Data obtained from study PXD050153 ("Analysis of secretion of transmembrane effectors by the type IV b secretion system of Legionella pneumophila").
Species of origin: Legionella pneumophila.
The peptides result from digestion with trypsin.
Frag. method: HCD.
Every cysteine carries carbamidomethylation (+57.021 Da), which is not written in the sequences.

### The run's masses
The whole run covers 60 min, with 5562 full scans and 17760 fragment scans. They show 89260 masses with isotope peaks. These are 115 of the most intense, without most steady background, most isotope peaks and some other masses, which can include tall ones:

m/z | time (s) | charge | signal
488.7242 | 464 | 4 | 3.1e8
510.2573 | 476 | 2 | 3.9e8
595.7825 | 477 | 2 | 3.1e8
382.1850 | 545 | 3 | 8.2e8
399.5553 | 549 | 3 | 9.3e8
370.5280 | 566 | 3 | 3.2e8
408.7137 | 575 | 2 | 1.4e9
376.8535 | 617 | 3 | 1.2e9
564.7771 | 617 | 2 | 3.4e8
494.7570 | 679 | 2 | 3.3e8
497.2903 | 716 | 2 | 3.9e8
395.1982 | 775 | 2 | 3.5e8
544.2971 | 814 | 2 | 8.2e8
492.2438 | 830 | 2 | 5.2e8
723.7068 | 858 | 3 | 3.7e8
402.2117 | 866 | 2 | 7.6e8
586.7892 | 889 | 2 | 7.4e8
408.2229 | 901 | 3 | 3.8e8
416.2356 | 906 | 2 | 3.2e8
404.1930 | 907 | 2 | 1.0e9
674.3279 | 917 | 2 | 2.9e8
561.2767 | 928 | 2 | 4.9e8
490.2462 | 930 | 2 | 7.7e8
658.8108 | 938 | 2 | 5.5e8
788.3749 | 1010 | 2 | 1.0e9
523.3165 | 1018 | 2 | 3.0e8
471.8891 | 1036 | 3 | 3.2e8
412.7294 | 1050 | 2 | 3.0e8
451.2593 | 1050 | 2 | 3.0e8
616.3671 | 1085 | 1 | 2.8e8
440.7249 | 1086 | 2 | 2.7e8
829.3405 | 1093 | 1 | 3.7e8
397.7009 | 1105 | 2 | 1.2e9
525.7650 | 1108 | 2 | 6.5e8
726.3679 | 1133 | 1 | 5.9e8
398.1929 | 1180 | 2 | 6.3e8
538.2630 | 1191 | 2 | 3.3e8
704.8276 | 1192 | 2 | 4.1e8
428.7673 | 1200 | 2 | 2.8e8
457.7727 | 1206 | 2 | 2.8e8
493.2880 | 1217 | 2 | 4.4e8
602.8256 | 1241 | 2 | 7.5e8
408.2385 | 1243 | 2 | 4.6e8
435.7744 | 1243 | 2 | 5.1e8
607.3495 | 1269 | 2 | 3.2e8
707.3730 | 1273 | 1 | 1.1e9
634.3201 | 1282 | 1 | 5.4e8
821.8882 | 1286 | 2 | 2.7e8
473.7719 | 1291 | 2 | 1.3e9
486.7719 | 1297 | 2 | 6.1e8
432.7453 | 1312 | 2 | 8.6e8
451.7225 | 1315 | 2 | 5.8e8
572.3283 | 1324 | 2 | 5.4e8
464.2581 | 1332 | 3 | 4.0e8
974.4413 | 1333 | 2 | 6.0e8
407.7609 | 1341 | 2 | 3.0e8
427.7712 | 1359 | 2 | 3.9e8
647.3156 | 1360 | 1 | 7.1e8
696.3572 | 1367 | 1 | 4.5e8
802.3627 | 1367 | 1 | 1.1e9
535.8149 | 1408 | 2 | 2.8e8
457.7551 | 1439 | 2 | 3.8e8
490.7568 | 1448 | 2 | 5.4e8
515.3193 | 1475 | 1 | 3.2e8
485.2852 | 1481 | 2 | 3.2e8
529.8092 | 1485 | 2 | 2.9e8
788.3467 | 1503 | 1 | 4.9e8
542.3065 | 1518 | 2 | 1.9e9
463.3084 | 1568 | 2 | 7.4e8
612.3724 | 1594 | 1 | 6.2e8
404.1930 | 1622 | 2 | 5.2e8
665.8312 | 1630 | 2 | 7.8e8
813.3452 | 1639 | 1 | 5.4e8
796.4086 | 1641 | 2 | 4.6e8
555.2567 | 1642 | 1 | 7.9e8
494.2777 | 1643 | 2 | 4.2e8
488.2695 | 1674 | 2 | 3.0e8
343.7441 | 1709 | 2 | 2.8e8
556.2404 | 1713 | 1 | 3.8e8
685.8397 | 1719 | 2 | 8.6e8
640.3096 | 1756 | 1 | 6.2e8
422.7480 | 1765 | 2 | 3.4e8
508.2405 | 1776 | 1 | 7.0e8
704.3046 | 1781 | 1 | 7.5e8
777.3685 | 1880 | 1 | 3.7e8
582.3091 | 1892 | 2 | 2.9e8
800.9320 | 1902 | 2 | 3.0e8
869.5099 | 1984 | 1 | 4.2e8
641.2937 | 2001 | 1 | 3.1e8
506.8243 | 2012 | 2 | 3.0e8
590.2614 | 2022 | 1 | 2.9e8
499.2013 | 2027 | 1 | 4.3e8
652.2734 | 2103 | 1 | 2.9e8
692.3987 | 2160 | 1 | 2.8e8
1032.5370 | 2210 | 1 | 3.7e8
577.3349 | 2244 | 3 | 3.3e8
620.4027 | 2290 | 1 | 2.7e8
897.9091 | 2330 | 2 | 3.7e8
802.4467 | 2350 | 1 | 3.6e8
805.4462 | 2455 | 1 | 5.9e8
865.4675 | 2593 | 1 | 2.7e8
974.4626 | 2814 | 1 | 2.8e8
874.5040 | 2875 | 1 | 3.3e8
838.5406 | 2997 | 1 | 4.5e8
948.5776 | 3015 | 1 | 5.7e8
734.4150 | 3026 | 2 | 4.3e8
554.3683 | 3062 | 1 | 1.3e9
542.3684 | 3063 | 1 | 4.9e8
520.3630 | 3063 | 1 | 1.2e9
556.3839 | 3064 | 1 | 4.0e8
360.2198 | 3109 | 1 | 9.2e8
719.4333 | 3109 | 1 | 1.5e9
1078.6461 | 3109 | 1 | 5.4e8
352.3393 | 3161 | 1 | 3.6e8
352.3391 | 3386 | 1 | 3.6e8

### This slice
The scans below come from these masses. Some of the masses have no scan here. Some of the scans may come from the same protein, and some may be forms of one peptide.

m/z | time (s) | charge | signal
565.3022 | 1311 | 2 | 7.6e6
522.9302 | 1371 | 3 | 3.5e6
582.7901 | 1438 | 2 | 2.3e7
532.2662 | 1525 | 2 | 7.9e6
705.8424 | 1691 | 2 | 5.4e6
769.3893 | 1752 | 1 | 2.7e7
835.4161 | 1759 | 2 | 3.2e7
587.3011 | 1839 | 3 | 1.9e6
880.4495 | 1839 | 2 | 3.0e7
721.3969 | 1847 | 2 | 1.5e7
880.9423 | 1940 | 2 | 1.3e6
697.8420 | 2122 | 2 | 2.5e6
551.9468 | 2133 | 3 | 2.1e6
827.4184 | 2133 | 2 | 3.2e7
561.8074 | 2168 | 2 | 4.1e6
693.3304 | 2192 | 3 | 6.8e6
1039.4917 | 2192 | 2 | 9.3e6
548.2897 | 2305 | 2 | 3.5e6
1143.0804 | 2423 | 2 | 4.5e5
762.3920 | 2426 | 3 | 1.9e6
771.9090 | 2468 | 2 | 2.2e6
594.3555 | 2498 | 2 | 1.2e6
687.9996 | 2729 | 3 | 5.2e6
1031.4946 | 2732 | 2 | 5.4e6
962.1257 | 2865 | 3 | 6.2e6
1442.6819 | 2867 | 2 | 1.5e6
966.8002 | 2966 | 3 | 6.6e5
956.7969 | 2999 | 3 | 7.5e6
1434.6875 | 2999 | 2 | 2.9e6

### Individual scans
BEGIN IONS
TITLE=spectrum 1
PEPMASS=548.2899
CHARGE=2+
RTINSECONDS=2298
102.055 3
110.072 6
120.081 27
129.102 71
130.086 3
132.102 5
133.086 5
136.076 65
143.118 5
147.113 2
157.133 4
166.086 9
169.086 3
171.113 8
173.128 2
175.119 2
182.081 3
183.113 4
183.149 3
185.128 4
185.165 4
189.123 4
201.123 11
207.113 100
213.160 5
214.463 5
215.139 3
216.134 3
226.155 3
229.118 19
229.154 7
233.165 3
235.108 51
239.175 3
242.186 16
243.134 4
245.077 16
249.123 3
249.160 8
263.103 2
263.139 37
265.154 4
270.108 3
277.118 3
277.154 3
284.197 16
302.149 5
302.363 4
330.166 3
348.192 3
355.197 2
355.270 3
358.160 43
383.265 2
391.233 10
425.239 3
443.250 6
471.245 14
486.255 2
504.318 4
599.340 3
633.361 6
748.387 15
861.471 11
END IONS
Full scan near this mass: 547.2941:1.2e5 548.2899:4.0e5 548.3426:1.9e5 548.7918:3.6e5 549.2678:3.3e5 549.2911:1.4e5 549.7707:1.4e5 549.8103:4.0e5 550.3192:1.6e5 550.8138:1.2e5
Peak annotations: {"y1 +F": 166.086, "y2 +P": 263.139, "y3 +K": 391.233, "y4 +L": 504.318, "y5 +E": 633.361, "y6 +D": 748.387, "y7 +L": 861.471, "b2 +AY": 235.108, "b3 +L": 348.192, "a2": 207.113, "internal LD-CO": 201.123, "internal EL-CO": 215.139, "internal KP": 226.155, "internal LD": 229.118, "internal LK": 242.186, "internal EL": 243.134, "internal DE": 245.077, "internal YL-CO": 249.160, "internal YL": 277.154, "internal LDE": 358.160, "internal LDEL": 471.245, "internal DELK": 486.255, "imm. E": 102.055, "imm. F": 120.081, "imm. Y": 136.076}
Best hit: AYLDELKPF
Confidence: 99%

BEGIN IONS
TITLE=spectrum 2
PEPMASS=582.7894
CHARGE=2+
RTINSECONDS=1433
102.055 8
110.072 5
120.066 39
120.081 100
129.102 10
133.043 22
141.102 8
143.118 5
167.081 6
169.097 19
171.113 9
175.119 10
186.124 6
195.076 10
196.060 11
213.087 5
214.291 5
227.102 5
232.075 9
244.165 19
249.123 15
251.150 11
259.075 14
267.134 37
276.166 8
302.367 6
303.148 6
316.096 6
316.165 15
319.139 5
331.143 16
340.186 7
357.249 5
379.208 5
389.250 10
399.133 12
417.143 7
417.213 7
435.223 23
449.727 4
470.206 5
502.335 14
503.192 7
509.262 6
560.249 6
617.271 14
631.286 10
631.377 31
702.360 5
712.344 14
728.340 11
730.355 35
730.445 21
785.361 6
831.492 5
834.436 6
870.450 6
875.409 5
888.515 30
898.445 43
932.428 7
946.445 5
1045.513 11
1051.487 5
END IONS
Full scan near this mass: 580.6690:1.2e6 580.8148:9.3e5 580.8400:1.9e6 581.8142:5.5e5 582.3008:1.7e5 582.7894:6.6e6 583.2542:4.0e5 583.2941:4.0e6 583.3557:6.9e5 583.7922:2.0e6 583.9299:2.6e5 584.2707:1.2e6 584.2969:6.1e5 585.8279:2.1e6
Peak annotations: {"y1 +T": 120.066, "y2 +F": 267.134, "y4 +PA": 435.223, "y8": 834.436, "y10 +GC": 1051.487, "b2 +LG": 171.113, "b3 +C": 331.143, "b5 +GD": 503.192, "b6 +K": 631.286, "b7 +V": 730.355, "b9 +PA": 898.445, "b9^2": 449.727, "b10 +F": 1045.513, "y1-H2O": 102.055, "y2-H2O": 249.123, "y4-H2O": 417.213, "b7-H2O": 712.344, "a2": 143.118, "a3": 303.148, "a7": 702.360, "a9": 870.450, "internal PA-CO": 141.102, "internal PA": 169.097, "internal PAF": 316.165, "imm. F": 120.081, "imm. C(cam)": 133.043}
Best hit: LGCGDKVPAFT
Confidence: 99%

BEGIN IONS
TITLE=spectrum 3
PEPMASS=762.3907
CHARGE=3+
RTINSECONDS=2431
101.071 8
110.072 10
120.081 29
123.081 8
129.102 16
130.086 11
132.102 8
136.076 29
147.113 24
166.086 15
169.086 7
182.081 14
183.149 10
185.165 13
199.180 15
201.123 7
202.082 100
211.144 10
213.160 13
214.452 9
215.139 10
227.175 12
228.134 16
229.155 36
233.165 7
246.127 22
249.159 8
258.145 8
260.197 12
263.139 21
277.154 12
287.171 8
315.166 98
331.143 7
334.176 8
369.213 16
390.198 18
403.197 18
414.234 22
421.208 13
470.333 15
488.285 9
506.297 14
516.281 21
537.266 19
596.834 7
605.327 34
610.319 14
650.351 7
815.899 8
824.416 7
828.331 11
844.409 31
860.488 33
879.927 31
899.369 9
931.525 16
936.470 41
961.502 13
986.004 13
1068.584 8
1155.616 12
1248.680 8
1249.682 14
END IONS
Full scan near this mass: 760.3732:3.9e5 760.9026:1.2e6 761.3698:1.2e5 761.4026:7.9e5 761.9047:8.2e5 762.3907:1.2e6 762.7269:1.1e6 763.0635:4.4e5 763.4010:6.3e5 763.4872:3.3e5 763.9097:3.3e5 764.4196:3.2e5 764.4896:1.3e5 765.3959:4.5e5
Peak annotations: {"y1 +K": 147.113, "y3 +NE": 390.198, "y4 +F": 537.266, "y5 +L": 650.351, "y7 +PL": 860.488, "y8 +A": 931.525, "y9 +H": 1068.584, "y10 +S": 1155.616, "y15^2": 815.899, "y16^2 +G": 844.409, "y17^2 +A": 879.927, "y18^2 +L": 936.470, "y19^2 +V": 986.004, "b2 +SN": 202.082, "b3 +L": 315.166, "b4 +V": 414.234, "y1-H2O": 129.102, "y1-NH3": 130.086, "y2-H2O": 258.145, "a3": 287.171, "internal PL-CO": 183.149, "internal LV-CO": 185.165, "internal LL-CO": 199.180, "internal PL": 211.144, "internal LV": 213.160, "internal LL": 227.175, "internal NL": 228.134, "internal LLFN": 488.285, "imm. H": 110.072, "imm. F": 120.081}
Best hit: SNLVLAGGTDAMSHAPLLFNEK
Confidence: 99%

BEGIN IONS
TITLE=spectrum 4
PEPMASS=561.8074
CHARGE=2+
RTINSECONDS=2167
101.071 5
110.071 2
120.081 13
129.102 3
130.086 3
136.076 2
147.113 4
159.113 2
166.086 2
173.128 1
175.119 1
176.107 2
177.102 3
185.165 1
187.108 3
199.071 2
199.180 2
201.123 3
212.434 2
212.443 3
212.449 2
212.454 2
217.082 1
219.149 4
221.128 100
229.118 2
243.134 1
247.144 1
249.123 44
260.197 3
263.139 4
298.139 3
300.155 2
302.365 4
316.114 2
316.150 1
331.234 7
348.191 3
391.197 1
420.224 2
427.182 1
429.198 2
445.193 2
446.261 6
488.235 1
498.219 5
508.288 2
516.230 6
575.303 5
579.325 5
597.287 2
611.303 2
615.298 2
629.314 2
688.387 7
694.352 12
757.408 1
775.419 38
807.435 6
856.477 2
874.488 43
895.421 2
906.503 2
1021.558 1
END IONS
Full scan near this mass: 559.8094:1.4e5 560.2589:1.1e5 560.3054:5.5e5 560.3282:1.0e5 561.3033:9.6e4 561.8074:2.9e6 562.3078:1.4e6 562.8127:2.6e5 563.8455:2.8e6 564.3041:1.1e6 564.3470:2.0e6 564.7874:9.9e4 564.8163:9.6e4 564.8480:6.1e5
Peak annotations: {"y1 +K": 147.113, "y2 +L": 260.197, "y3 +A": 331.234, "y4 +D": 446.261, "y5 +E": 575.303, "y6 +L": 688.387, "y7 +S": 775.419, "y8 +V": 874.488, "y9 +F": 1021.558, "b2 +TF": 249.123, "b3 +V": 348.191, "y1-H2O": 129.102, "y1-NH3": 130.086, "y7-H2O": 757.408, "y8-H2O": 856.477, "a2": 221.128, "internal VS-CO": 159.113, "internal SL-CO": 173.128, "internal VS": 187.108, "internal SL": 201.123, "internal FV-CO": 219.149, "internal LE": 243.134, "internal FV": 247.144, "internal DAL": 300.155, "internal EDA": 316.114, "internal LEDA": 429.198, "internal SLED": 445.193, "imm. F": 120.081}
Best hit: TFVSLEDALK
Confidence: 99%

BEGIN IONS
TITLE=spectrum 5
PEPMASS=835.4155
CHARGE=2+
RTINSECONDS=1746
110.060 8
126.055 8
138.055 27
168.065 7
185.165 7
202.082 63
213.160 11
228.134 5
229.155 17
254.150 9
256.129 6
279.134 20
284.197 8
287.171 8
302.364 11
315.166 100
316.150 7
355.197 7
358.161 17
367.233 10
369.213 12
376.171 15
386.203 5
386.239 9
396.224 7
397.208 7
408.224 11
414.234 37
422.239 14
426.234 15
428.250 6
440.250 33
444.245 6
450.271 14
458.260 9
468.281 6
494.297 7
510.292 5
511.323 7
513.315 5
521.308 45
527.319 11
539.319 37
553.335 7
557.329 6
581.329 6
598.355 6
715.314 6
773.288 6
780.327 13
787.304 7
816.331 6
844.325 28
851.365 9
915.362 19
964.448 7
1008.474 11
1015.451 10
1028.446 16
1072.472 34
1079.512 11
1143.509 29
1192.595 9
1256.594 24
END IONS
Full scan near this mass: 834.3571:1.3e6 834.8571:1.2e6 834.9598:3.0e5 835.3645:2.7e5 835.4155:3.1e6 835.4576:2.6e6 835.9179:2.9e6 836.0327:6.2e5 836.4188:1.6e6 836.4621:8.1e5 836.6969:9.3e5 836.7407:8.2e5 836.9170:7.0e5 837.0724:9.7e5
Compared with scan 3, the neutral mass is about 615.33 Da lighter. Shared peaks include that scan's b2, b3 and b4.
Peak annotations: {"y2 +PL": 229.155, "y10": 1015.451, "y11 +G": 1072.472, "y12 +A": 1143.509, "y13 +L": 1256.594, "b2 +SN": 202.082, "b3 +L": 315.166, "b4 +V": 414.234, "b5 +L": 527.319, "b6 +A": 598.355, "y11-CH4SO": 1008.474, "y12-CH4SO": 1079.512, "y13-CH4SO": 1192.595, "b4-H2O": 396.224, "b4-NH3": 397.208, "b5-NH3": 510.292, "b6-NH3": 581.329, "a3": 287.171, "a4": 386.239, "internal VLA": 284.197}
Best hit: SNLVLAGGTDAM[Oxidation]SHAPL
Confidence: 90%

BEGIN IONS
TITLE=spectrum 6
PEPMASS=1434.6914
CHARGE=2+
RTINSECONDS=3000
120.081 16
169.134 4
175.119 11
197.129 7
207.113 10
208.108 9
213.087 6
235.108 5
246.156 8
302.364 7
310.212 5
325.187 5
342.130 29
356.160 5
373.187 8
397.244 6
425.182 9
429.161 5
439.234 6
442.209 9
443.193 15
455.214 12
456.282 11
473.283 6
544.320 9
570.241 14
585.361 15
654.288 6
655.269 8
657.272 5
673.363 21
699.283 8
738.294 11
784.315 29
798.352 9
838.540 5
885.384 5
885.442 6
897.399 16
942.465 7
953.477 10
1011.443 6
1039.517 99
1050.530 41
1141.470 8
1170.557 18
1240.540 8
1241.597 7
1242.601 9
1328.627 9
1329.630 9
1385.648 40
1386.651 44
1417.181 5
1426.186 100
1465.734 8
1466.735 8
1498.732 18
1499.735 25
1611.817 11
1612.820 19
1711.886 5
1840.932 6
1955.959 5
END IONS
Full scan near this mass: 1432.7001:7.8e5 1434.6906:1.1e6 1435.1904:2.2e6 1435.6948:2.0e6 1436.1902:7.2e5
Peak annotations: {"y1 +R": 175.119, "y2 +A": 246.156, "y4 +NI": 473.283, "y5 +A": 544.320, "y6 +E": 673.363, "y8 +PD": 885.442, "y9 +G": 942.465, "y10 +P": 1039.517, "y11 +M": 1170.557, "y12 +A": 1241.597, "y13 +S": 1328.627, "y14 +G": 1385.648, "y15 +I": 1498.732, "y16 +I": 1611.817, "b3 +QPF": 373.187, "b2-H2O": 208.108, "b3-NH3": 356.160, "b4-H2O": 442.209, "b4-NH3": 443.193, "b6-H2O": 654.288, "b6-NH3": 655.269, "b7-NH3": 784.315, "b8-NH3": 897.399, "b9-H2O": 1011.443, "b10-NH3": 1141.470, "b11-NH3": 1240.540, "b13-H2O": 1465.734, "precursor-NH3^2": 1426.186, "internal FS-CO": 207.113, "internal PD": 213.087, "internal FS": 235.108, "internal PDE": 342.130, "internal SPDE": 429.161, "internal PDEL": 455.214, "internal PDELD": 570.241, "internal PDELDE": 699.283, "imm. F": 120.081, "y12 iso1": 1242.601, "y13 iso1": 1329.630, "y14 iso1": 1386.651, "b13-H2O iso1": 1466.735, "y15 iso1": 1499.735, "y16 iso1": 1612.820}
Best hit: QPFSPDELDEVIIGSAMPGPDEANIAR
Confidence: 99%

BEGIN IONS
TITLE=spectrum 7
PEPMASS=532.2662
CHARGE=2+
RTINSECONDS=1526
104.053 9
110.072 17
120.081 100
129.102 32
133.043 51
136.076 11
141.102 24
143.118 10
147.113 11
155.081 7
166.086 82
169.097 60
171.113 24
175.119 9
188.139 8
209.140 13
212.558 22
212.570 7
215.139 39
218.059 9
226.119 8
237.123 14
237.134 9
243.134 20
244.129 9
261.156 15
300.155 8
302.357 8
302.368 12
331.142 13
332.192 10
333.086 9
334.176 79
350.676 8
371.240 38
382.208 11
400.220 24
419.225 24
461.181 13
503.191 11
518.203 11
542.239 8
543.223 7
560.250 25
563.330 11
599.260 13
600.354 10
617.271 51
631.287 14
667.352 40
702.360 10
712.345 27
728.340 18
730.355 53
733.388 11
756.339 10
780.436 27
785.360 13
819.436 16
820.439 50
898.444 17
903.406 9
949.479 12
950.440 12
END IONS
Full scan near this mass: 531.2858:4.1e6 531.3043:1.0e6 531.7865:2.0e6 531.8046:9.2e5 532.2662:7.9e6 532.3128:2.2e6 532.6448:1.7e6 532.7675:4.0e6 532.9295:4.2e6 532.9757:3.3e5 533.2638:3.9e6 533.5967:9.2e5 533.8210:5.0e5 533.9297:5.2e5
Against scan 2, the neutral mass is about 101.05 Da lighter. The peaks in common include that scan's b2, b3, b5, b6, b7 and b9. Shifted by that mass: scan 2's y2 to 166.086 (y1 here), y4 to 334.176 (y3 here), y8 to 733.388 (y7 here), y10 to 950.440 (y9 here).
Peak annotations: {"y1 +F": 166.086, "y2 +A": 237.123, "y3 +P": 334.176, "y7": 733.388, "y9 +GC": 950.440, "b2 +LG": 171.113, "b3 +C": 331.142, "b5 +GD": 503.191, "b6 +K": 631.287, "b7 +V": 730.355, "b9 +PA": 898.444, "b7-H2O": 712.345, "a2": 143.118, "a7": 702.360, "internal CGD": 333.086, "internal GDKV": 400.220, "internal CGDK": 461.181, "imm. F": 120.081, "imm. C(cam)": 133.043}
Best hit: LGCGDKVPAF
Confidence: 99%

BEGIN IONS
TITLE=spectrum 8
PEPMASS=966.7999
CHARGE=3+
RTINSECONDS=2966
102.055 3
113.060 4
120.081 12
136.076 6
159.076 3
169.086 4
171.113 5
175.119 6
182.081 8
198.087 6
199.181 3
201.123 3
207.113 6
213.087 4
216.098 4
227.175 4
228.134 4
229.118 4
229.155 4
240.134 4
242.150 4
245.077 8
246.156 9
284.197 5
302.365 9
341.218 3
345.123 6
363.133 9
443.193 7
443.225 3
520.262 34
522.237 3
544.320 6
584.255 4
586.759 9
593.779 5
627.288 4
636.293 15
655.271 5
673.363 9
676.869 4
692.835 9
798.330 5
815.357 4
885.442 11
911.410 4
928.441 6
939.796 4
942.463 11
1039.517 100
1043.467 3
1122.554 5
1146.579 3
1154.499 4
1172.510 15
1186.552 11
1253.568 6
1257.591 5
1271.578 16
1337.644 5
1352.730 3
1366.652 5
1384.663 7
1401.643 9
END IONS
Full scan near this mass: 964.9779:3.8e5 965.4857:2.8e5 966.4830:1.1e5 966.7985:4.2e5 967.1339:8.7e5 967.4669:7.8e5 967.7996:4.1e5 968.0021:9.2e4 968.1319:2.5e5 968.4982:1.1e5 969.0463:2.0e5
Peak annotations: nothing assigned
Best hit: unassigned

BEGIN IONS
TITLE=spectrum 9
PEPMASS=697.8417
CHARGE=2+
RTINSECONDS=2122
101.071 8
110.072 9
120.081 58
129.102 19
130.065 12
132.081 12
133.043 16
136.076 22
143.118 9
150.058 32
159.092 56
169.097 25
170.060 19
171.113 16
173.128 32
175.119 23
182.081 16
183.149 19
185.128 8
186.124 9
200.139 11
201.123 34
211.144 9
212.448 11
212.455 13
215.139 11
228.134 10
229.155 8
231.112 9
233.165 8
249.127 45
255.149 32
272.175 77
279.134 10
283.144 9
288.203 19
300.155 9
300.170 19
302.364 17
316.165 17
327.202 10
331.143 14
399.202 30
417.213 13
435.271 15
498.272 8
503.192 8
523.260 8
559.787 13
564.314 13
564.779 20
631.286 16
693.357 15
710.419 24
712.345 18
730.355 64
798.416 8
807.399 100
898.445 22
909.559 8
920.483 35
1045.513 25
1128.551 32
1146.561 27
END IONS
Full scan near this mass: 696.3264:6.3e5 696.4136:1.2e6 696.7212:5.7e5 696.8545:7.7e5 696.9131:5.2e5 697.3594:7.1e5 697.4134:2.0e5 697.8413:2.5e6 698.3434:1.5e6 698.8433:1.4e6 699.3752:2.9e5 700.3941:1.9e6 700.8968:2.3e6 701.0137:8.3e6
Relative to scan 2, the neutral mass is about 230.10 Da heavier. Shared peaks include that scan's b2, b3, b5, b6, b7, b9 and b10.
Peak annotations: {"y1 +M": 150.058, "y2 +V": 249.127, "b2 +LG": 171.113, "b3 +C": 331.143, "b5 +GD": 503.192, "b6 +K": 631.286, "b7 +V": 730.355, "b9 +PA": 898.445, "b10 +F": 1045.513, "b10^2": 523.260, "b11 +T": 1146.561, "b7-H2O": 712.345, "b11-H2O": 1128.551, "b11-H2O^2": 564.779, "a2": 143.118, "internal PAF": 316.165, "internal PAFT": 417.213, "imm. F": 120.081, "imm. C(cam)": 133.043}
Best hit: LGCGDKVPAFTVM
Confidence: 99%

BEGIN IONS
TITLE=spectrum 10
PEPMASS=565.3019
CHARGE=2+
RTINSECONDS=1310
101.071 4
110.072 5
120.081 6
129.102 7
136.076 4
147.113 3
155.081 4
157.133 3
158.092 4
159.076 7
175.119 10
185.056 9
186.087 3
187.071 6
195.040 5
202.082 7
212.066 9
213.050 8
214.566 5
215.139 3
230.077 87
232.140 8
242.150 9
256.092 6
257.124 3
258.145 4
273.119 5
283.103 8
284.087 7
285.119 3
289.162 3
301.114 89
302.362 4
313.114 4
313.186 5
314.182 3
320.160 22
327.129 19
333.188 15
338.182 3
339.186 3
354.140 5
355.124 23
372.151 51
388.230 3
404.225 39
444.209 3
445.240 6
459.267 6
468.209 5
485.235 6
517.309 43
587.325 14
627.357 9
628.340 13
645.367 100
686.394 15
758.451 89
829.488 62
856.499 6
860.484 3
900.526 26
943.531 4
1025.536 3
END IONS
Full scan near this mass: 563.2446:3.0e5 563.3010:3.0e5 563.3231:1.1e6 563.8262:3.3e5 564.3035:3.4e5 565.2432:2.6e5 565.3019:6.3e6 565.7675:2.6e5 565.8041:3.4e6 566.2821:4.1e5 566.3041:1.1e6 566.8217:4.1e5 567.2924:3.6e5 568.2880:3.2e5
Peak annotations: {"y1 +R": 175.119, "y2 +G": 232.140, "y3 +T": 333.188, "y4 +A": 404.225, "y5 +I": 517.309, "y6 +Q": 645.367, "y7 +I": 758.451, "y8 +A": 829.488, "y9 +A": 900.526, "b2 +DN": 230.077, "b3 +A": 301.114, "b4 +A": 372.151, "b5 +I": 485.235, "y1-NH3": 158.092, "y6-H2O": 627.357, "y6-NH3": 628.340, "y6-H2O^2": 314.182, "b2-H2O": 212.066, "b2-NH3": 213.050, "b3-H2O": 283.103, "b3-NH3": 284.087, "b4-H2O": 354.140, "b4-NH3": 355.124, "b5-NH3": 468.209, "a2": 202.082, "a3": 273.119, "internal TG": 159.076, "internal NA": 186.087, "internal IQ": 242.150, "internal NAA": 257.124, "internal AIQ": 313.186, "imm. Q": 101.071}
Best hit: DNAAIQIATGR
Confidence: 99%

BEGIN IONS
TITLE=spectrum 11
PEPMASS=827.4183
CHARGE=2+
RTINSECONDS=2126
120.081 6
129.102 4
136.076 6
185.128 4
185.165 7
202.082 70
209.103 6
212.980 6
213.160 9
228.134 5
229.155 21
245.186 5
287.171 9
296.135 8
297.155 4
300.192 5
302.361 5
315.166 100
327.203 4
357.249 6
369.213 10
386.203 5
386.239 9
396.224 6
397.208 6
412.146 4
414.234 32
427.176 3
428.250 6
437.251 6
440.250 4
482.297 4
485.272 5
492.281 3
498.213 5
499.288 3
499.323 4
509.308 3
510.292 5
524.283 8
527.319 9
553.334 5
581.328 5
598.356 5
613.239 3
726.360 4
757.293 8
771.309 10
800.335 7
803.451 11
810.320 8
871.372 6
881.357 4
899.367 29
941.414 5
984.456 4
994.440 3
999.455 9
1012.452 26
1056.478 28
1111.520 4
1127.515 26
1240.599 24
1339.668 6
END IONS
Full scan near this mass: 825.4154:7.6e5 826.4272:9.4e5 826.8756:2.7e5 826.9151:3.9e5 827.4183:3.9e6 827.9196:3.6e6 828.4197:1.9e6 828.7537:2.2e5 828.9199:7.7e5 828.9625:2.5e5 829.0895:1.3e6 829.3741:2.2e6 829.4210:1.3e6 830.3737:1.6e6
Against scan 5, the neutral mass is about 15.99 Da lighter. Shared peaks include that scan's b2, b3, b4, b5, b6 and y2. Moved by the same mass: scan 5's y10 to 999.455, y11 to 1056.478, y12 to 1127.515, y13 to 1240.599.
Peak annotations: {"y2 +PL": 229.155, "y3 +A": 300.192, "y4 +H": 437.251, "y5 +S": 524.283, "y7 +AM": 726.360, "y10 +GTD": 999.455, "y11 +G": 1056.478, "y12 +A": 1127.515, "y13 +L": 1240.599, "y14 +V": 1339.668, "b2 +SN": 202.082, "b3 +L": 315.166, "b4 +V": 414.234, "b5 +L": 527.319, "b6 +A": 598.356, "b3-H2O": 297.155, "b4-H2O": 396.224, "b4-NH3": 397.208, "b5-H2O": 509.308, "b5-NH3": 510.292, "b6-NH3": 581.328, "a3": 287.171, "a4": 386.239, "a5": 499.323, "internal LA": 185.128, "internal LV-CO": 185.165, "internal HA": 209.103, "internal LV": 213.160, "internal NL": 228.134, "internal SHA": 296.135, "internal NLV": 327.203, "internal AMSH": 427.176}
Best hit: SNLVLAGGTDAMSHAPL
Confidence: 99%

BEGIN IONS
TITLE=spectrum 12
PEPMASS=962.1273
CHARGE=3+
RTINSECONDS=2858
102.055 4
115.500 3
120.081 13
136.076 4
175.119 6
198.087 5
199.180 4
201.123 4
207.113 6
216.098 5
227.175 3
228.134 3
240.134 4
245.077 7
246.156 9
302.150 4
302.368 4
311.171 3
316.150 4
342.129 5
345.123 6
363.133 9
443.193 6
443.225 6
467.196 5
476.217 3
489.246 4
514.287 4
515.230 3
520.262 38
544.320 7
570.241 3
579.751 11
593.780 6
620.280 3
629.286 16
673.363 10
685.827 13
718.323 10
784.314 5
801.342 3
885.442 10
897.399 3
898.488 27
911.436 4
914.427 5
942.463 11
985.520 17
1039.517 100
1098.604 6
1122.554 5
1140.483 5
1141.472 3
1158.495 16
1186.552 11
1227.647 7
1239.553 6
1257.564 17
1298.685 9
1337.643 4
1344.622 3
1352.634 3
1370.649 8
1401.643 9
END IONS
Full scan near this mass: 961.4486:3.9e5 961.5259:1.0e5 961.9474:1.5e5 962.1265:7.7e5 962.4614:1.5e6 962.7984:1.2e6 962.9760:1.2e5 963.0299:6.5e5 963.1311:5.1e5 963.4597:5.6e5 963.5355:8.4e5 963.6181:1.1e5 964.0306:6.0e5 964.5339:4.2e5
Against scan 6, the neutral mass is about 15.99 Da heavier. Recurring here: that scan's y1, y2, y5, y6, y8, y9 and y10. Shifted by that mass: that scan's y11 to 1186.552, y13 to 1344.622, y14 to 1401.643.
Peak annotations: {"y1 +R": 175.119, "y2 +A": 246.156, "y5 +ANI": 544.320, "y6 +E": 673.363, "y8 +PD": 885.442, "y8^2": 443.225, "y9 +G": 942.463, "y10 +P": 1039.517, "y10^2": 520.262, "y11 +M[Oxidation]": 1186.552, "y11^2": 593.780, "y13 +SA": 1344.622, "y14 +G": 1401.643, "b7": 801.342, "b8 +L": 914.427, "b10 +DE": 1158.495, "b11 +V": 1257.564, "b12 +I": 1370.649, "y11-CH4SO": 1122.554, "y14-CH4SO": 1337.643, "b4-NH3": 443.193, "b7-NH3": 784.314, "b8-NH3": 897.399, "b10-H2O": 1140.483, "b10-NH3": 1141.472, "b11-H2O": 1239.553, "b12-H2O": 1352.634, "internal GSA-H2O": 198.087, "internal II-CO": 199.180, "internal GSA": 216.098, "internal II": 227.175, "internal NI": 228.134, "internal DE": 245.077, "internal PDE": 342.129, "internal GSAM[Oxidation]": 363.133, "internal PDELD": 570.241, "imm. E": 102.055, "imm. F": 120.081}
Best hit: QPFSPDELDEVIIGSAM[Oxidation]PGPDEANIAR
Confidence: 99%

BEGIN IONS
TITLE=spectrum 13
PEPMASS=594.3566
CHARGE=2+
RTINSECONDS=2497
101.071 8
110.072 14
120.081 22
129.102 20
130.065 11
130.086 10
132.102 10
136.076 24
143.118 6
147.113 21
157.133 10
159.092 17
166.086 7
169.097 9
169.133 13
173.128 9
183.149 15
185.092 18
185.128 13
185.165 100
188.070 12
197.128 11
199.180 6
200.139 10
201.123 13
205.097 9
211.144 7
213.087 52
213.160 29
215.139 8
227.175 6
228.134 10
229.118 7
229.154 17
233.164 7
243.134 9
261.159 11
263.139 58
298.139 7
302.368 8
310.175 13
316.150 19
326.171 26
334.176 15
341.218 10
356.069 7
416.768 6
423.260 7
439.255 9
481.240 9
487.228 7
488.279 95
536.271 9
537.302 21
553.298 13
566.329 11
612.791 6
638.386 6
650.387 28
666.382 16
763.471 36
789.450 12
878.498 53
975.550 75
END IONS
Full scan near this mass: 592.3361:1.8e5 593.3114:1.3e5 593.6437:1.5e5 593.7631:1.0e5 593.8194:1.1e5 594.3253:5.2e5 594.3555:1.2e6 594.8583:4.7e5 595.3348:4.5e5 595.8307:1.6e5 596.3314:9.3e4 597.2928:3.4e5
Peak annotations: {"y1 +K": 147.113, "y2 +Y": 310.175, "y3 +L": 423.260, "y4 +N": 537.302, "y5 +I": 650.387, "y6 +I": 763.471, "y7 +D": 878.498, "y8 +P": 975.550, "y8^2": 488.279, "b2 +VL": 213.160, "y1-H2O": 129.102, "y1-NH3": 130.086, "a2": 185.165, "internal LP-CO": 183.149, "internal PD-CO": 185.092, "internal II-CO": 199.180, "internal IN-CO": 200.139, "internal DI-CO": 201.123, "internal LP": 211.144, "internal PD": 213.087, "internal II": 227.175, "internal IN": 228.134, "internal DI": 229.118, "internal LPD": 326.171, "internal IIN": 341.218, "internal LPDI": 439.255, "internal PDIIN": 553.298, "internal PDIINL": 666.382, "imm. Y": 136.076}
Best hit: VLPDIINLYK
Confidence: 99%

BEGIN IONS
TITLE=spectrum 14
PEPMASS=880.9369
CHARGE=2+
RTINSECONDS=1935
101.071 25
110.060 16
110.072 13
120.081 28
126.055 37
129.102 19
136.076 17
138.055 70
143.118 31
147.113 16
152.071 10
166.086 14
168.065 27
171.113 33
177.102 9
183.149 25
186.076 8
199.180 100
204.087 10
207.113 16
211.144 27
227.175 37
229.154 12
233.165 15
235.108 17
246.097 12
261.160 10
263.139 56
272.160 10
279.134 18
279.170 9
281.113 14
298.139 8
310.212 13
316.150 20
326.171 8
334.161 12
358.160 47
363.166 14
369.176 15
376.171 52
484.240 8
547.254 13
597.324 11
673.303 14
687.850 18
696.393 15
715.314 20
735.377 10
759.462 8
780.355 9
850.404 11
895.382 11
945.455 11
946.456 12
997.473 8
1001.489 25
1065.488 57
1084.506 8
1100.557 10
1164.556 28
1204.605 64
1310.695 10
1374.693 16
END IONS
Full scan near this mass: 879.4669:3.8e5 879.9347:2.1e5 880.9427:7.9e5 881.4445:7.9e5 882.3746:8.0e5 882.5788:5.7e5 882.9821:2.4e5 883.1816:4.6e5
Peak annotations: {"y1 +K": 147.113, "y7": 780.355, "y8 +N[Deamidated]": 895.382, "y10 +GL": 1065.488, "y11 +V": 1164.556, "y13 +PI": 1374.693, "y13^2": 687.850, "b2 +GL": 171.113, "b3 +T": 272.160, "b5 +DP": 484.240, "b6 +I": 597.324, "b7 +V": 696.393, "y1-H2O": 129.102, "y10-CH4SO": 1001.489, "y11-CH4SO": 1100.557, "y13-CH4SO": 1310.695, "b4-H2O": 369.176, "a2": 143.118, "internal PIV": 310.212, "internal DPI": 326.171, "imm. Q": 101.071}
Best hit: GLTDPIVGLN[Deamidated]M[Oxidation]GQTAEK
Confidence: 95%

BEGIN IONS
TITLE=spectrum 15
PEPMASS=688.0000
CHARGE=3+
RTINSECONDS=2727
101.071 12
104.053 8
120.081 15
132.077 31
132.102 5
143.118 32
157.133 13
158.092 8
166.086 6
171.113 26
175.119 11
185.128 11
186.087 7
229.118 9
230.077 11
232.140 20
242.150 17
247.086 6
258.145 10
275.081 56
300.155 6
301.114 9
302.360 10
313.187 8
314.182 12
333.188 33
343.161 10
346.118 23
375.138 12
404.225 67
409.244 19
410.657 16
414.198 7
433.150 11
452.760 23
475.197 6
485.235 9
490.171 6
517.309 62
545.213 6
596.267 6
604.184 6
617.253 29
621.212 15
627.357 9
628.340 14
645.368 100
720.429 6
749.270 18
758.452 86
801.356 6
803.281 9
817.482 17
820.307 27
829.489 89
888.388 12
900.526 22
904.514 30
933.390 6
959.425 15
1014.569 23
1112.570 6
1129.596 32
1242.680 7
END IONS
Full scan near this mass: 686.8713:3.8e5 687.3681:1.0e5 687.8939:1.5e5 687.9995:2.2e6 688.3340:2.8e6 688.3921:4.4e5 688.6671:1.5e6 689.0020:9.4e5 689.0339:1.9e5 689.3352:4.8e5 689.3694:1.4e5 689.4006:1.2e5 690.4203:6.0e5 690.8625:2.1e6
Compared with scan 10, this peptide measures about 932.39 Da heavier. Shared peaks include scan 10's y2, y3, y4, y5, y6, y7, y8 and y9.
Peak annotations: {"y1 +R": 175.119, "y2 +G": 232.140, "y3 +T": 333.188, "y4 +A": 404.225, "y5 +I": 517.309, "y6 +Q": 645.368, "y7 +I": 758.452, "y8 +A": 829.489, "y9 +A": 900.526, "y10 +N": 1014.569, "y11 +D": 1129.596, "y12 +L": 1242.680, "b2 +NC": 275.081, "b3 +A": 346.118, "b4 +S": 433.150, "b5 +G": 490.171, "b6 +M": 621.212, "b7 +Q": 749.270, "b8 +A": 820.307, "b9 +L": 933.390, "y1-NH3": 158.092, "y6-H2O": 627.357, "y6-NH3": 628.340, "y6-H2O^2": 314.182, "y11-NH3": 1112.570, "b6-NH3": 604.184, "b8-NH3": 803.281, "a2": 247.086, "internal AL-CO": 157.133, "internal AL": 185.128, "internal NA": 186.087, "internal LD": 229.118, "internal DN": 230.077, "internal IQ": 242.150, "internal ALD": 300.155, "internal DNA": 301.114, "internal QAL": 313.187, "internal LDN": 343.161, "internal ALDN": 414.198, "imm. Q": 101.071, "imm. M": 104.053}
Best hit: NCASGMQALDNAAIQIATGR
Confidence: 99%

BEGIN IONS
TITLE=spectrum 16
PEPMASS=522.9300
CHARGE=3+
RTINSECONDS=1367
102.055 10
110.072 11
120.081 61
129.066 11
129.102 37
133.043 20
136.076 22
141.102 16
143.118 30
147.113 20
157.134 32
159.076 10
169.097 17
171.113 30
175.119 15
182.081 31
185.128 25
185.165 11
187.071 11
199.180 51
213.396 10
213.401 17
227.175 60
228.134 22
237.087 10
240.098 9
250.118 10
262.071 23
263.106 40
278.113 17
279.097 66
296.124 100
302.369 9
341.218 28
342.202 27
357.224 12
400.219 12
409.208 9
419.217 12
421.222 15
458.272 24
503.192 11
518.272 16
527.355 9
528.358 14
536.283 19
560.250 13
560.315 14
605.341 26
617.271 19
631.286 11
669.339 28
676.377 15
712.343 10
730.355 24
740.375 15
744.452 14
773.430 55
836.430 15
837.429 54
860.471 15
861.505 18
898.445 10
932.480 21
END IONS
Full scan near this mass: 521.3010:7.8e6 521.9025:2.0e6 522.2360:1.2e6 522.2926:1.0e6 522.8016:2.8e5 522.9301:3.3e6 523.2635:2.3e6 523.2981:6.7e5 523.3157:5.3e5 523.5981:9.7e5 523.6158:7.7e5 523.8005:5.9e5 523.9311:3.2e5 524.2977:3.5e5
Relative to scan 9, the neutral mass is about 172.10 Da heavier. Recurring here: scan 9's b2, b5, b6, b7 and b9. Moved by the same mass: scan 9's y2 to 421.222 (y3 here).
Peak annotations: {"y1 +R": 175.119, "y3 +VM[Oxidation]": 421.222, "y5 +FT": 669.339, "y6 +A": 740.375, "y7 +P": 837.429, "y7^2": 419.217, "b2 +LG": 171.113, "b5 +CGD": 503.192, "b6 +K": 631.286, "b7 +V": 730.355, "b9 +PA": 898.445, "y3-CH4SO": 357.224, "y4-CH4SO": 458.272, "y5-CH4SO": 605.341, "y6-CH4SO": 676.377, "y7-CH4SO": 773.430, "b7-H2O": 712.343, "a2": 143.118, "internal GDKV": 400.219, "imm. F": 120.081, "imm. C(cam)": 133.043}
Best hit: LGCGDKVPAFTVM[Oxidation]R
Confidence: 99%

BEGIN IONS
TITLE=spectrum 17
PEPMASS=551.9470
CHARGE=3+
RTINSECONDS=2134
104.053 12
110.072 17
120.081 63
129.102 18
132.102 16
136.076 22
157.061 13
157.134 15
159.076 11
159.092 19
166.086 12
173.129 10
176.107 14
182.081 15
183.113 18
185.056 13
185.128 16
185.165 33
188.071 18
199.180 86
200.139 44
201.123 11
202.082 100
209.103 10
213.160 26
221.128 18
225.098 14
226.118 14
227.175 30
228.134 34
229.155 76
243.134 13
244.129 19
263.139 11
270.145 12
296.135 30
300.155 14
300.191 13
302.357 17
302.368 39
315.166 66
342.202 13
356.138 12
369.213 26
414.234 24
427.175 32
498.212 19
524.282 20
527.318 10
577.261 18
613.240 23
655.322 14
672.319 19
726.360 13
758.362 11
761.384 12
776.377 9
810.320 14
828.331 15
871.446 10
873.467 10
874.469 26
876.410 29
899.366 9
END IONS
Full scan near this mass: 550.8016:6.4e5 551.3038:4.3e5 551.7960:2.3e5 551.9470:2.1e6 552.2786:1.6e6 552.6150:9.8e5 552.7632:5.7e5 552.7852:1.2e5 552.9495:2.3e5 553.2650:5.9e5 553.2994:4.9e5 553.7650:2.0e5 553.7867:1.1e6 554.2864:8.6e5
Same neutral mass as scan 11, at another charge and at about the same time. Shared peaks include scan 11's b2, b3, b4, b5, y2, y3, y5 and y7.
Peak annotations: {"y1 +L": 132.102, "y2 +P": 229.155, "y3 +A": 300.191, "y5 +SH": 524.282, "y6 +M": 655.322, "y7 +A": 726.360, "b2 +SN": 202.082, "b3 +L": 315.166, "b4 +V": 414.234, "b5 +L": 527.318, "b2-NH3": 185.056, "internal SHA": 296.135, "internal MSH": 356.138, "internal AMSH": 427.175, "imm. M": 104.053, "imm. H": 110.072}
Best hit: SNLVLAGGTDAMSHAPL
Confidence: 99%

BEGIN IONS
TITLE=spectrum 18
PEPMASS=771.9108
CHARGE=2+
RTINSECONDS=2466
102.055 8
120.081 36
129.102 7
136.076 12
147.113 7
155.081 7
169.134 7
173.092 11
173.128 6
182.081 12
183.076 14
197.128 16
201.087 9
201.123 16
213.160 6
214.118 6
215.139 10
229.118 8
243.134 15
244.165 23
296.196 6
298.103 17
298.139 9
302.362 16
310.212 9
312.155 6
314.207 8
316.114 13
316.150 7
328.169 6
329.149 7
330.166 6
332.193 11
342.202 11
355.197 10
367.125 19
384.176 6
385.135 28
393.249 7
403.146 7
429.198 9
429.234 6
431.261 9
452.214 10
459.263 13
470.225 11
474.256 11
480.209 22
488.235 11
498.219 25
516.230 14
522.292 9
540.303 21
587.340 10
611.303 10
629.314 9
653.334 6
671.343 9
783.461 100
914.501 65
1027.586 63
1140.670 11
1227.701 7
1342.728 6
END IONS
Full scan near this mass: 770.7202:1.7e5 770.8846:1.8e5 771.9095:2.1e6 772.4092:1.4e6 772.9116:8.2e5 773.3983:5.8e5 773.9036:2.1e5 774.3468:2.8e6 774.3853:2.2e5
Peak annotations: {"y1 +K": 147.113, "y2 +P": 244.165, "y4 +TE": 474.256, "y5 +L": 587.340, "y7 +PV": 783.461, "y8 +M": 914.501, "y9 +L": 1027.586, "y10 +L": 1140.670, "y11 +S": 1227.701, "y12 +D": 1342.728, "b2 +EA": 201.087, "b3 +D": 316.114, "b4 +S": 403.146, "b5 +L": 516.230, "b6 +L": 629.314, "y1-H2O": 129.102, "y3-H2O": 355.197, "b2-H2O": 183.076, "b3-H2O": 298.103, "b4-H2O": 385.135, "b5-H2O": 498.219, "b6-H2O": 611.303, "a1": 102.055, "a2": 173.092, "a5": 488.235, "internal PV-CO": 169.134, "internal SL-CO": 173.128, "internal PV": 197.128, "internal SL": 201.123, "internal VL": 213.160, "internal LT": 215.139, "internal SLL-H2O": 296.196, "internal DSL-H2O": 298.139, "internal PVL": 310.212, "internal SLL": 314.207, "internal DSL": 316.150, "internal MPV": 328.169, "internal DSLL": 429.234, "internal PVLTE": 540.303}
Best hit: EADSLLMPVLTEPK
Confidence: 99%

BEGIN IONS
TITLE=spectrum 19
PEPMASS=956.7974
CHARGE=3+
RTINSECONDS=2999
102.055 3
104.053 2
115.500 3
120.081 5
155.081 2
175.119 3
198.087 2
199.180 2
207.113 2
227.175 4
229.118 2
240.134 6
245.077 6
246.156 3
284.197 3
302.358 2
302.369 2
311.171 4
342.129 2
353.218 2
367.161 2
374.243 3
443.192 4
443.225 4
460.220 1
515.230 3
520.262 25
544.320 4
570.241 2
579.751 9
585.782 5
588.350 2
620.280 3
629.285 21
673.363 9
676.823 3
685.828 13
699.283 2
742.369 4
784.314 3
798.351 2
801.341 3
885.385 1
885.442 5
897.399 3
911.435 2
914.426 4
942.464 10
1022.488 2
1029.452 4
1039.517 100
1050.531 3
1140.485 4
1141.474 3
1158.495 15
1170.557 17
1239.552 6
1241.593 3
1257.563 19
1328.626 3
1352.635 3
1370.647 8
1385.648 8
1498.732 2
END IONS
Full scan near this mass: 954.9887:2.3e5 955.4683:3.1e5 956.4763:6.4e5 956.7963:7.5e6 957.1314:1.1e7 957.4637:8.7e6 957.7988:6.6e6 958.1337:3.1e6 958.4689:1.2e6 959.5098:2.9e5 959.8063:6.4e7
Same neutral mass as scan 6, in a different charge state and at about the same time. Shared peaks include scan 6's y8, y9, y10, y11, y12, y13, y14 and y15.
Peak annotations: {"y1 +R": 175.119, "y2 +A": 246.156, "y5 +ANI": 544.320, "y6 +E": 673.363, "y8 +PD": 885.442, "y8^2": 443.225, "y9 +G": 942.464, "y10 +P": 1039.517, "y10^2": 520.262, "y11 +M": 1170.557, "y11^2": 585.782, "y12 +A": 1241.593, "y13 +S": 1328.626, "y14 +G": 1385.648, "y15 +I": 1498.732, "b4": 460.220, "b7 +PDE": 801.341, "b8 +L": 914.426, "b9 +D": 1029.452, "b10 +E": 1158.495, "b11 +V": 1257.563, "b12 +I": 1370.647, "y10-NH3": 1022.488, "b4-NH3": 443.192, "b7-NH3": 784.314, "b8-NH3": 897.399, "b10-H2O": 1140.485, "b10-NH3": 1141.474, "b11-H2O": 1239.552, "b12-H2O": 1352.635, "internal PG": 155.081, "internal II-CO": 199.180, "internal II": 227.175, "internal LD": 229.118, "internal DE": 245.077, "internal IIG": 284.197, "internal PDE": 342.129, "internal PGPD": 367.161, "internal PDELD": 570.241, "internal PDELDE": 699.283, "imm. E": 102.055, "imm. M": 104.053, "imm. F": 120.081}
Best hit: QPFSPDELDEVIIGSAMPGPDEANIAR
Confidence: 99%

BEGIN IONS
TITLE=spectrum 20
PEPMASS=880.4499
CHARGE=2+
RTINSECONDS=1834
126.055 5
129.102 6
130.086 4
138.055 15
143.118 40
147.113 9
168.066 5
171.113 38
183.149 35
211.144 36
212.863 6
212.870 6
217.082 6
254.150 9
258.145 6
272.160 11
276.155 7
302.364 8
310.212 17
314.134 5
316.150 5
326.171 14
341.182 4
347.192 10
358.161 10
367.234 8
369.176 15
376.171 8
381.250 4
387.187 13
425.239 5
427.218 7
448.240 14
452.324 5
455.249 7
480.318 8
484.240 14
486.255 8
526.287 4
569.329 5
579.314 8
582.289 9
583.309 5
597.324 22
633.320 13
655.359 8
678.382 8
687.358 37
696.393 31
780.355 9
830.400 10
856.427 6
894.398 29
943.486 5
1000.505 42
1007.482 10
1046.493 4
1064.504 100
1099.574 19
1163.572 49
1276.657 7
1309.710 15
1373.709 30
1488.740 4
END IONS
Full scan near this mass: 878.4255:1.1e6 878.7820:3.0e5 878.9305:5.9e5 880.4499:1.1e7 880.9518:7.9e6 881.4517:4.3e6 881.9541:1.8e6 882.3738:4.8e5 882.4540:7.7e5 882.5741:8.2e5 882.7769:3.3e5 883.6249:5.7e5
Compared with scan 14, the neutral mass is about 0.97 Da lighter. The peaks in common include scan 14's b2, b3, b5, b6, b7, y1 and y7. Shifted by that mass, divided by the ion's charge: scan 14's y8 to 894.398, y10 to 1064.504, y11 to 1163.572, y13 to 1373.709, y13^2 to 687.358.
Peak annotations: {"y1 +K": 147.113, "y2 +E": 276.155, "y3 +A": 347.192, "y4 +T": 448.240, "y6 +GQ": 633.320, "y7 +M[Oxidation]": 780.355, "y8 +N": 894.398, "y9 +L": 1007.482, "y10 +G": 1064.504, "y11 +V": 1163.572, "y11^2": 582.289, "y12 +I": 1276.657, "y13 +P": 1373.709, "y13^2": 687.358, "y14 +D": 1488.740, "b2 +GL": 171.113, "b3 +T": 272.160, "b4 +D": 387.187, "b5 +P": 484.240, "b6 +I": 597.324, "b7 +V": 696.393, "y1-H2O": 129.102, "y1-NH3": 130.086, "y2-H2O": 258.145, "y8-CH4SO": 830.400, "y9-CH4SO": 943.486, "y10-CH4SO": 1000.505, "y10-H2O": 1046.493, "y11-CH4SO": 1099.574, "y13-CH4SO": 1309.710, "y13-CH4SO^2": 655.359, "b3-H2O": 254.150, "b4-H2O": 369.176, "b6-H2O": 579.314, "b7-H2O": 678.382, "a2": 143.118, "a6": 569.329, "internal PI-CO": 183.149, "internal PI": 211.144, "internal TD": 217.082, "internal PIV": 310.212, "internal TDP": 314.134, "internal DPI": 326.171, "internal PIVG": 367.234, "internal DPIV": 425.239, "internal LTDP": 427.218, "internal PIVGL": 480.318}
Best hit: GLTDPIVGLNM[Oxidation]GQTAEK
Confidence: 99%

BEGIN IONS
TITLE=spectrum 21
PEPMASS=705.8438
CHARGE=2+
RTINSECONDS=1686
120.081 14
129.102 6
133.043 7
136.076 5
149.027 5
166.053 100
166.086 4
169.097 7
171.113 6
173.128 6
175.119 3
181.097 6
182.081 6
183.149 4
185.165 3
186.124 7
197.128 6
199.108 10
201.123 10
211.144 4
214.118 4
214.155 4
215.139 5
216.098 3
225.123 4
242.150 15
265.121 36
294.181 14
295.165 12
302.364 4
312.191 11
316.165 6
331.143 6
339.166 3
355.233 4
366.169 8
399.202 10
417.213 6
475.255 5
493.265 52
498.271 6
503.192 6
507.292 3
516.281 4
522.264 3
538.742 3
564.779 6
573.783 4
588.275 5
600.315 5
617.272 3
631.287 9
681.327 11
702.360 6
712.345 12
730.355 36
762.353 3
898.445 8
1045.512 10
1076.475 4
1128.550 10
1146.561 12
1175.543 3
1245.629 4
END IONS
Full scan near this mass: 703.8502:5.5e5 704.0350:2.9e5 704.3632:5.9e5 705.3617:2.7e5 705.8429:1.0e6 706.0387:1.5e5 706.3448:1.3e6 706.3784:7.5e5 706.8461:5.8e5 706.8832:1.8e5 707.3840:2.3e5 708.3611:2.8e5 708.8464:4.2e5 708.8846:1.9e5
Against scan 9, this peptide measures about 16.00 Da heavier. Recurring here: that scan's b2, b3, b5, b6, b7, b9, b10 and b11.
Peak annotations: {"y1 +M[Oxidation]": 166.053, "y2 +V": 265.121, "y3 +T": 366.169, "y6 +PAF": 681.327, "b2 +LG": 171.113, "b3 +C": 331.143, "b5 +GD": 503.192, "b6 +K": 631.287, "b7 +V": 730.355, "b9 +PA": 898.445, "b10 +F": 1045.512, "b11 +T": 1146.561, "b11^2": 573.783, "b12 +V": 1245.629, "y2-CH4SO": 201.123, "b7-H2O": 712.345, "b11-H2O": 1128.550, "b11-H2O^2": 564.779, "a7": 702.360, "internal PA": 169.097, "internal VP": 197.128, "internal PAF": 316.165, "internal PAFT": 417.213, "internal PAFTV": 516.281, "imm. F": 120.081, "imm. C(cam)": 133.043}
Best hit: LGCGDKVPAFTVM[Oxidation]
Confidence: 99%

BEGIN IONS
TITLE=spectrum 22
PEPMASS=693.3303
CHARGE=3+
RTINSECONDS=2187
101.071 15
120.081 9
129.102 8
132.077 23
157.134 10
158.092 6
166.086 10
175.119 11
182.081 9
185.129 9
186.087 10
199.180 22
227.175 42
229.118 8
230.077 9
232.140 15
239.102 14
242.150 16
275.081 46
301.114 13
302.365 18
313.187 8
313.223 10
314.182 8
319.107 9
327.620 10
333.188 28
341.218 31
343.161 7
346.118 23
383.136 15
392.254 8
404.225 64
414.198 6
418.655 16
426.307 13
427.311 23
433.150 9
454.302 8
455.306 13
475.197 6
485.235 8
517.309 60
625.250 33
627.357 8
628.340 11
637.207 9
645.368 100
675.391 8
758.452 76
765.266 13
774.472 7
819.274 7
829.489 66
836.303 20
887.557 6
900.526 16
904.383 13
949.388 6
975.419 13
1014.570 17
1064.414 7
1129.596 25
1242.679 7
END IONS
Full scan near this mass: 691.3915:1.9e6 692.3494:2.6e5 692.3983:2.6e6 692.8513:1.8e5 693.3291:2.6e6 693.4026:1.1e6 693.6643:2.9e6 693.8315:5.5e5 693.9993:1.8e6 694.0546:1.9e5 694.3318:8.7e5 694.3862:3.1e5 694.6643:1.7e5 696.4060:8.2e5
Relative to scan 15, this peptide measures about 15.99 Da heavier. The peaks in common include scan 15's y5, y6, y7, y8, y9, y10, y11 and y12. Moved by the same mass: that scan's b6 to 637.207, b7 to 765.266, b8 to 836.303, b9 to 949.388.
Peak annotations: {"y1 +R": 175.119, "y2 +G": 232.140, "y3 +T": 333.188, "y4 +A": 404.225, "y5 +I": 517.309, "y6 +Q": 645.368, "y7 +I": 758.452, "y8 +A": 829.489, "y9 +A": 900.526, "y10 +N": 1014.570, "y11 +D": 1129.596, "y12 +L": 1242.679, "b2 +NC": 275.081, "b3 +A": 346.118, "b4 +S": 433.150, "b6 +GM[Oxidation]": 637.207, "b7 +Q": 765.266, "b8 +A": 836.303, "b9 +L": 949.388, "b10 +D": 1064.414, "y1-NH3": 158.092, "y6-H2O": 627.357, "y6-NH3": 628.340, "y6-H2O^2": 314.182, "b8-NH3": 819.274, "internal AL-CO": 157.134, "internal AL": 185.129, "internal NA": 186.087, "internal LD": 229.118, "internal DN": 230.077, "internal IQ": 242.150, "internal DNA": 301.114, "internal QAL": 313.187, "internal CAS": 319.107, "internal LDN": 343.161, "internal ALDN": 414.198, "imm. Q": 101.071}
Best hit: NCASGM[Oxidation]QALDNAAIQIATGR
Confidence: 99%

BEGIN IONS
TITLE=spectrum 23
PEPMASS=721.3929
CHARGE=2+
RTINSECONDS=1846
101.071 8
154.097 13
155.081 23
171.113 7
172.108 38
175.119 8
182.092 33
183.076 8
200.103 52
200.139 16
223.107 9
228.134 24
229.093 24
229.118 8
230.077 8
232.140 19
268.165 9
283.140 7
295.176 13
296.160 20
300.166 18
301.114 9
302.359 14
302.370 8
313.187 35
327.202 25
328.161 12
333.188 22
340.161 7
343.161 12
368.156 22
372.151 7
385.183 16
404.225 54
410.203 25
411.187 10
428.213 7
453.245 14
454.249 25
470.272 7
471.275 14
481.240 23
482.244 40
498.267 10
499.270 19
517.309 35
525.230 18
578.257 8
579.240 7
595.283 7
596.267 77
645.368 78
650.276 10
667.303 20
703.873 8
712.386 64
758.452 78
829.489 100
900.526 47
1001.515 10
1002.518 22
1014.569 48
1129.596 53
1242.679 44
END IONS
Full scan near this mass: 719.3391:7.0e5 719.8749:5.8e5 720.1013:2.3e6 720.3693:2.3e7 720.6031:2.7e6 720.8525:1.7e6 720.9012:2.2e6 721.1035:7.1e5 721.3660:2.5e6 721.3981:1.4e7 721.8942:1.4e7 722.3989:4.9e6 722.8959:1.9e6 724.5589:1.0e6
Relative to scan 10, the neutral mass is about 312.18 Da heavier. The peaks in common include that scan's y2, y3, y4, y5, y6, y7, y8 and y9.
Peak annotations: {"y1 +R": 175.119, "y2 +G": 232.140, "y3 +T": 333.188, "y4 +A": 404.225, "y5 +I": 517.309, "y6 +Q": 645.368, "y7 +I": 758.452, "y8 +A": 829.489, "y9 +A": 900.526, "y10 +N": 1014.569, "y11 +D": 1129.596, "y12 +L": 1242.679, "b2 +QA": 200.103, "b3 +L": 313.187, "b4 +D": 428.213, "y10-NH3^2": 499.270, "b2-H2O": 182.092, "b2-NH3": 183.076, "b3-H2O": 295.176, "b3-NH3": 296.160, "b4-H2O": 410.203, "b4-NH3": 411.187, "b5-NH3": 525.230, "b6-H2O": 595.283, "b6-NH3": 596.267, "b7-NH3": 667.303, "a1": 101.071, "a2": 172.108, "precursor-H2O^2": 712.386, "internal LD": 229.118, "internal DN": 230.077, "internal DNA": 301.114, "internal LDN": 343.161, "internal DNAA": 372.151}
Best hit: QALDNAAIQIATGR
Confidence: 99%

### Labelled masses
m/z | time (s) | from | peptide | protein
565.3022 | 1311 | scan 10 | DNAAIQIATGR | Thiolase (Q5ZV43)
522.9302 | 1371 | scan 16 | LGCGDKVPAFTVM[Oxidation]R | Thiolase (Q5ZV43)
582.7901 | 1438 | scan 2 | LGCGDKVPAFT | Thiolase (Q5ZV43)
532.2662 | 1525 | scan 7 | LGCGDKVPAF | Thiolase (Q5ZV43)
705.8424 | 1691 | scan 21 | LGCGDKVPAFTVM[Oxidation] | Thiolase (Q5ZV43)
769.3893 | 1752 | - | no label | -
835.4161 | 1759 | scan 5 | SNLVLAGGTDAM[Oxidation]SHAPL | Thiolase (Q5ZV43)
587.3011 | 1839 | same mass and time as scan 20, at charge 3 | GLTDPIVGLNM[Oxidation]GQTAEK | Thiolase (Q5ZV43)
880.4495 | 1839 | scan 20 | GLTDPIVGLNM[Oxidation]GQTAEK | Thiolase (Q5ZV43)
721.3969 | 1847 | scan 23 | QALDNAAIQIATGR | Thiolase (Q5ZV43)
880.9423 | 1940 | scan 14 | GLTDPIVGLN[Deamidated]M[Oxidation]GQTAEK | Thiolase (Q5ZV43)
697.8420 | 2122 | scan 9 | LGCGDKVPAFTVM | Thiolase (Q5ZV43)
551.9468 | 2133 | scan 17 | SNLVLAGGTDAMSHAPL | Thiolase (Q5ZV43)
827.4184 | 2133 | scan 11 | SNLVLAGGTDAMSHAPL | Thiolase (Q5ZV43)
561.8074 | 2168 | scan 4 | TFVSLEDALK | Polysaccharide deacetylase family protein (A0AAN5Q3F6)
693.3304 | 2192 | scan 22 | NCASGM[Oxidation]QALDNAAIQIATGR | Thiolase (Q5ZV43)
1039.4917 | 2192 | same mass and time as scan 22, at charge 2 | NCASGM[Oxidation]QALDNAAIQIATGR | Thiolase (Q5ZV43)
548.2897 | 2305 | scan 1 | AYLDELKPF | Polysaccharide deacetylase family protein (A0AAN5Q3F6)
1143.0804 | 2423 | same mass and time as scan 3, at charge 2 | SNLVLAGGTDAMSHAPLLFNEK | Thiolase (Q5ZV43)
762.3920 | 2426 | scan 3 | SNLVLAGGTDAMSHAPLLFNEK | Thiolase (Q5ZV43)
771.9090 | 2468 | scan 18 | EADSLLMPVLTEPK | Polysaccharide deacetylase family protein (A0AAN5Q3F6)
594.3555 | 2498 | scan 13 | VLPDIINLYK | Polysaccharide deacetylase family protein (A0AAN5Q3F6)
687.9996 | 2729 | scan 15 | NCASGMQALDNAAIQIATGR | Thiolase (Q5ZV43)
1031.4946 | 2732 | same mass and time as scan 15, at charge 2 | NCASGMQALDNAAIQIATGR | Thiolase (Q5ZV43)
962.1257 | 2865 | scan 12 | QPFSPDELDEVIIGSAM[Oxidation]PGPDEANIAR | Thiolase (Q5ZV43)
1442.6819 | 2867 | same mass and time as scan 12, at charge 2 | QPFSPDELDEVIIGSAM[Oxidation]PGPDEANIAR | Thiolase (Q5ZV43)
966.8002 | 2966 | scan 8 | no label | -
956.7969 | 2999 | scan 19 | QPFSPDELDEVIIGSAMPGPDEANIAR | Thiolase (Q5ZV43)
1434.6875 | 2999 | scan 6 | QPFSPDELDEVIIGSAMPGPDEANIAR | Thiolase (Q5ZV43)

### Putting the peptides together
- Scans 1, 4, 13 and 18: 4 peptides of Polysaccharide deacetylase family protein (JBK99_15170, A0AAN5Q3F6). These scans cover residues 129-142, 197-205, 244-253 and 258-267 of its 301 residues.
- Scans 2, 3, 5, 6, 7, 9, 10, 11, 12, 14, 15, 16, 17, 19, 20, 21, 22 and 23: 11 peptides of Thiolase (lpg1597, Q5ZV43). These scans cover residues 48-74, 80-135 and 173-189 of its 439 residues.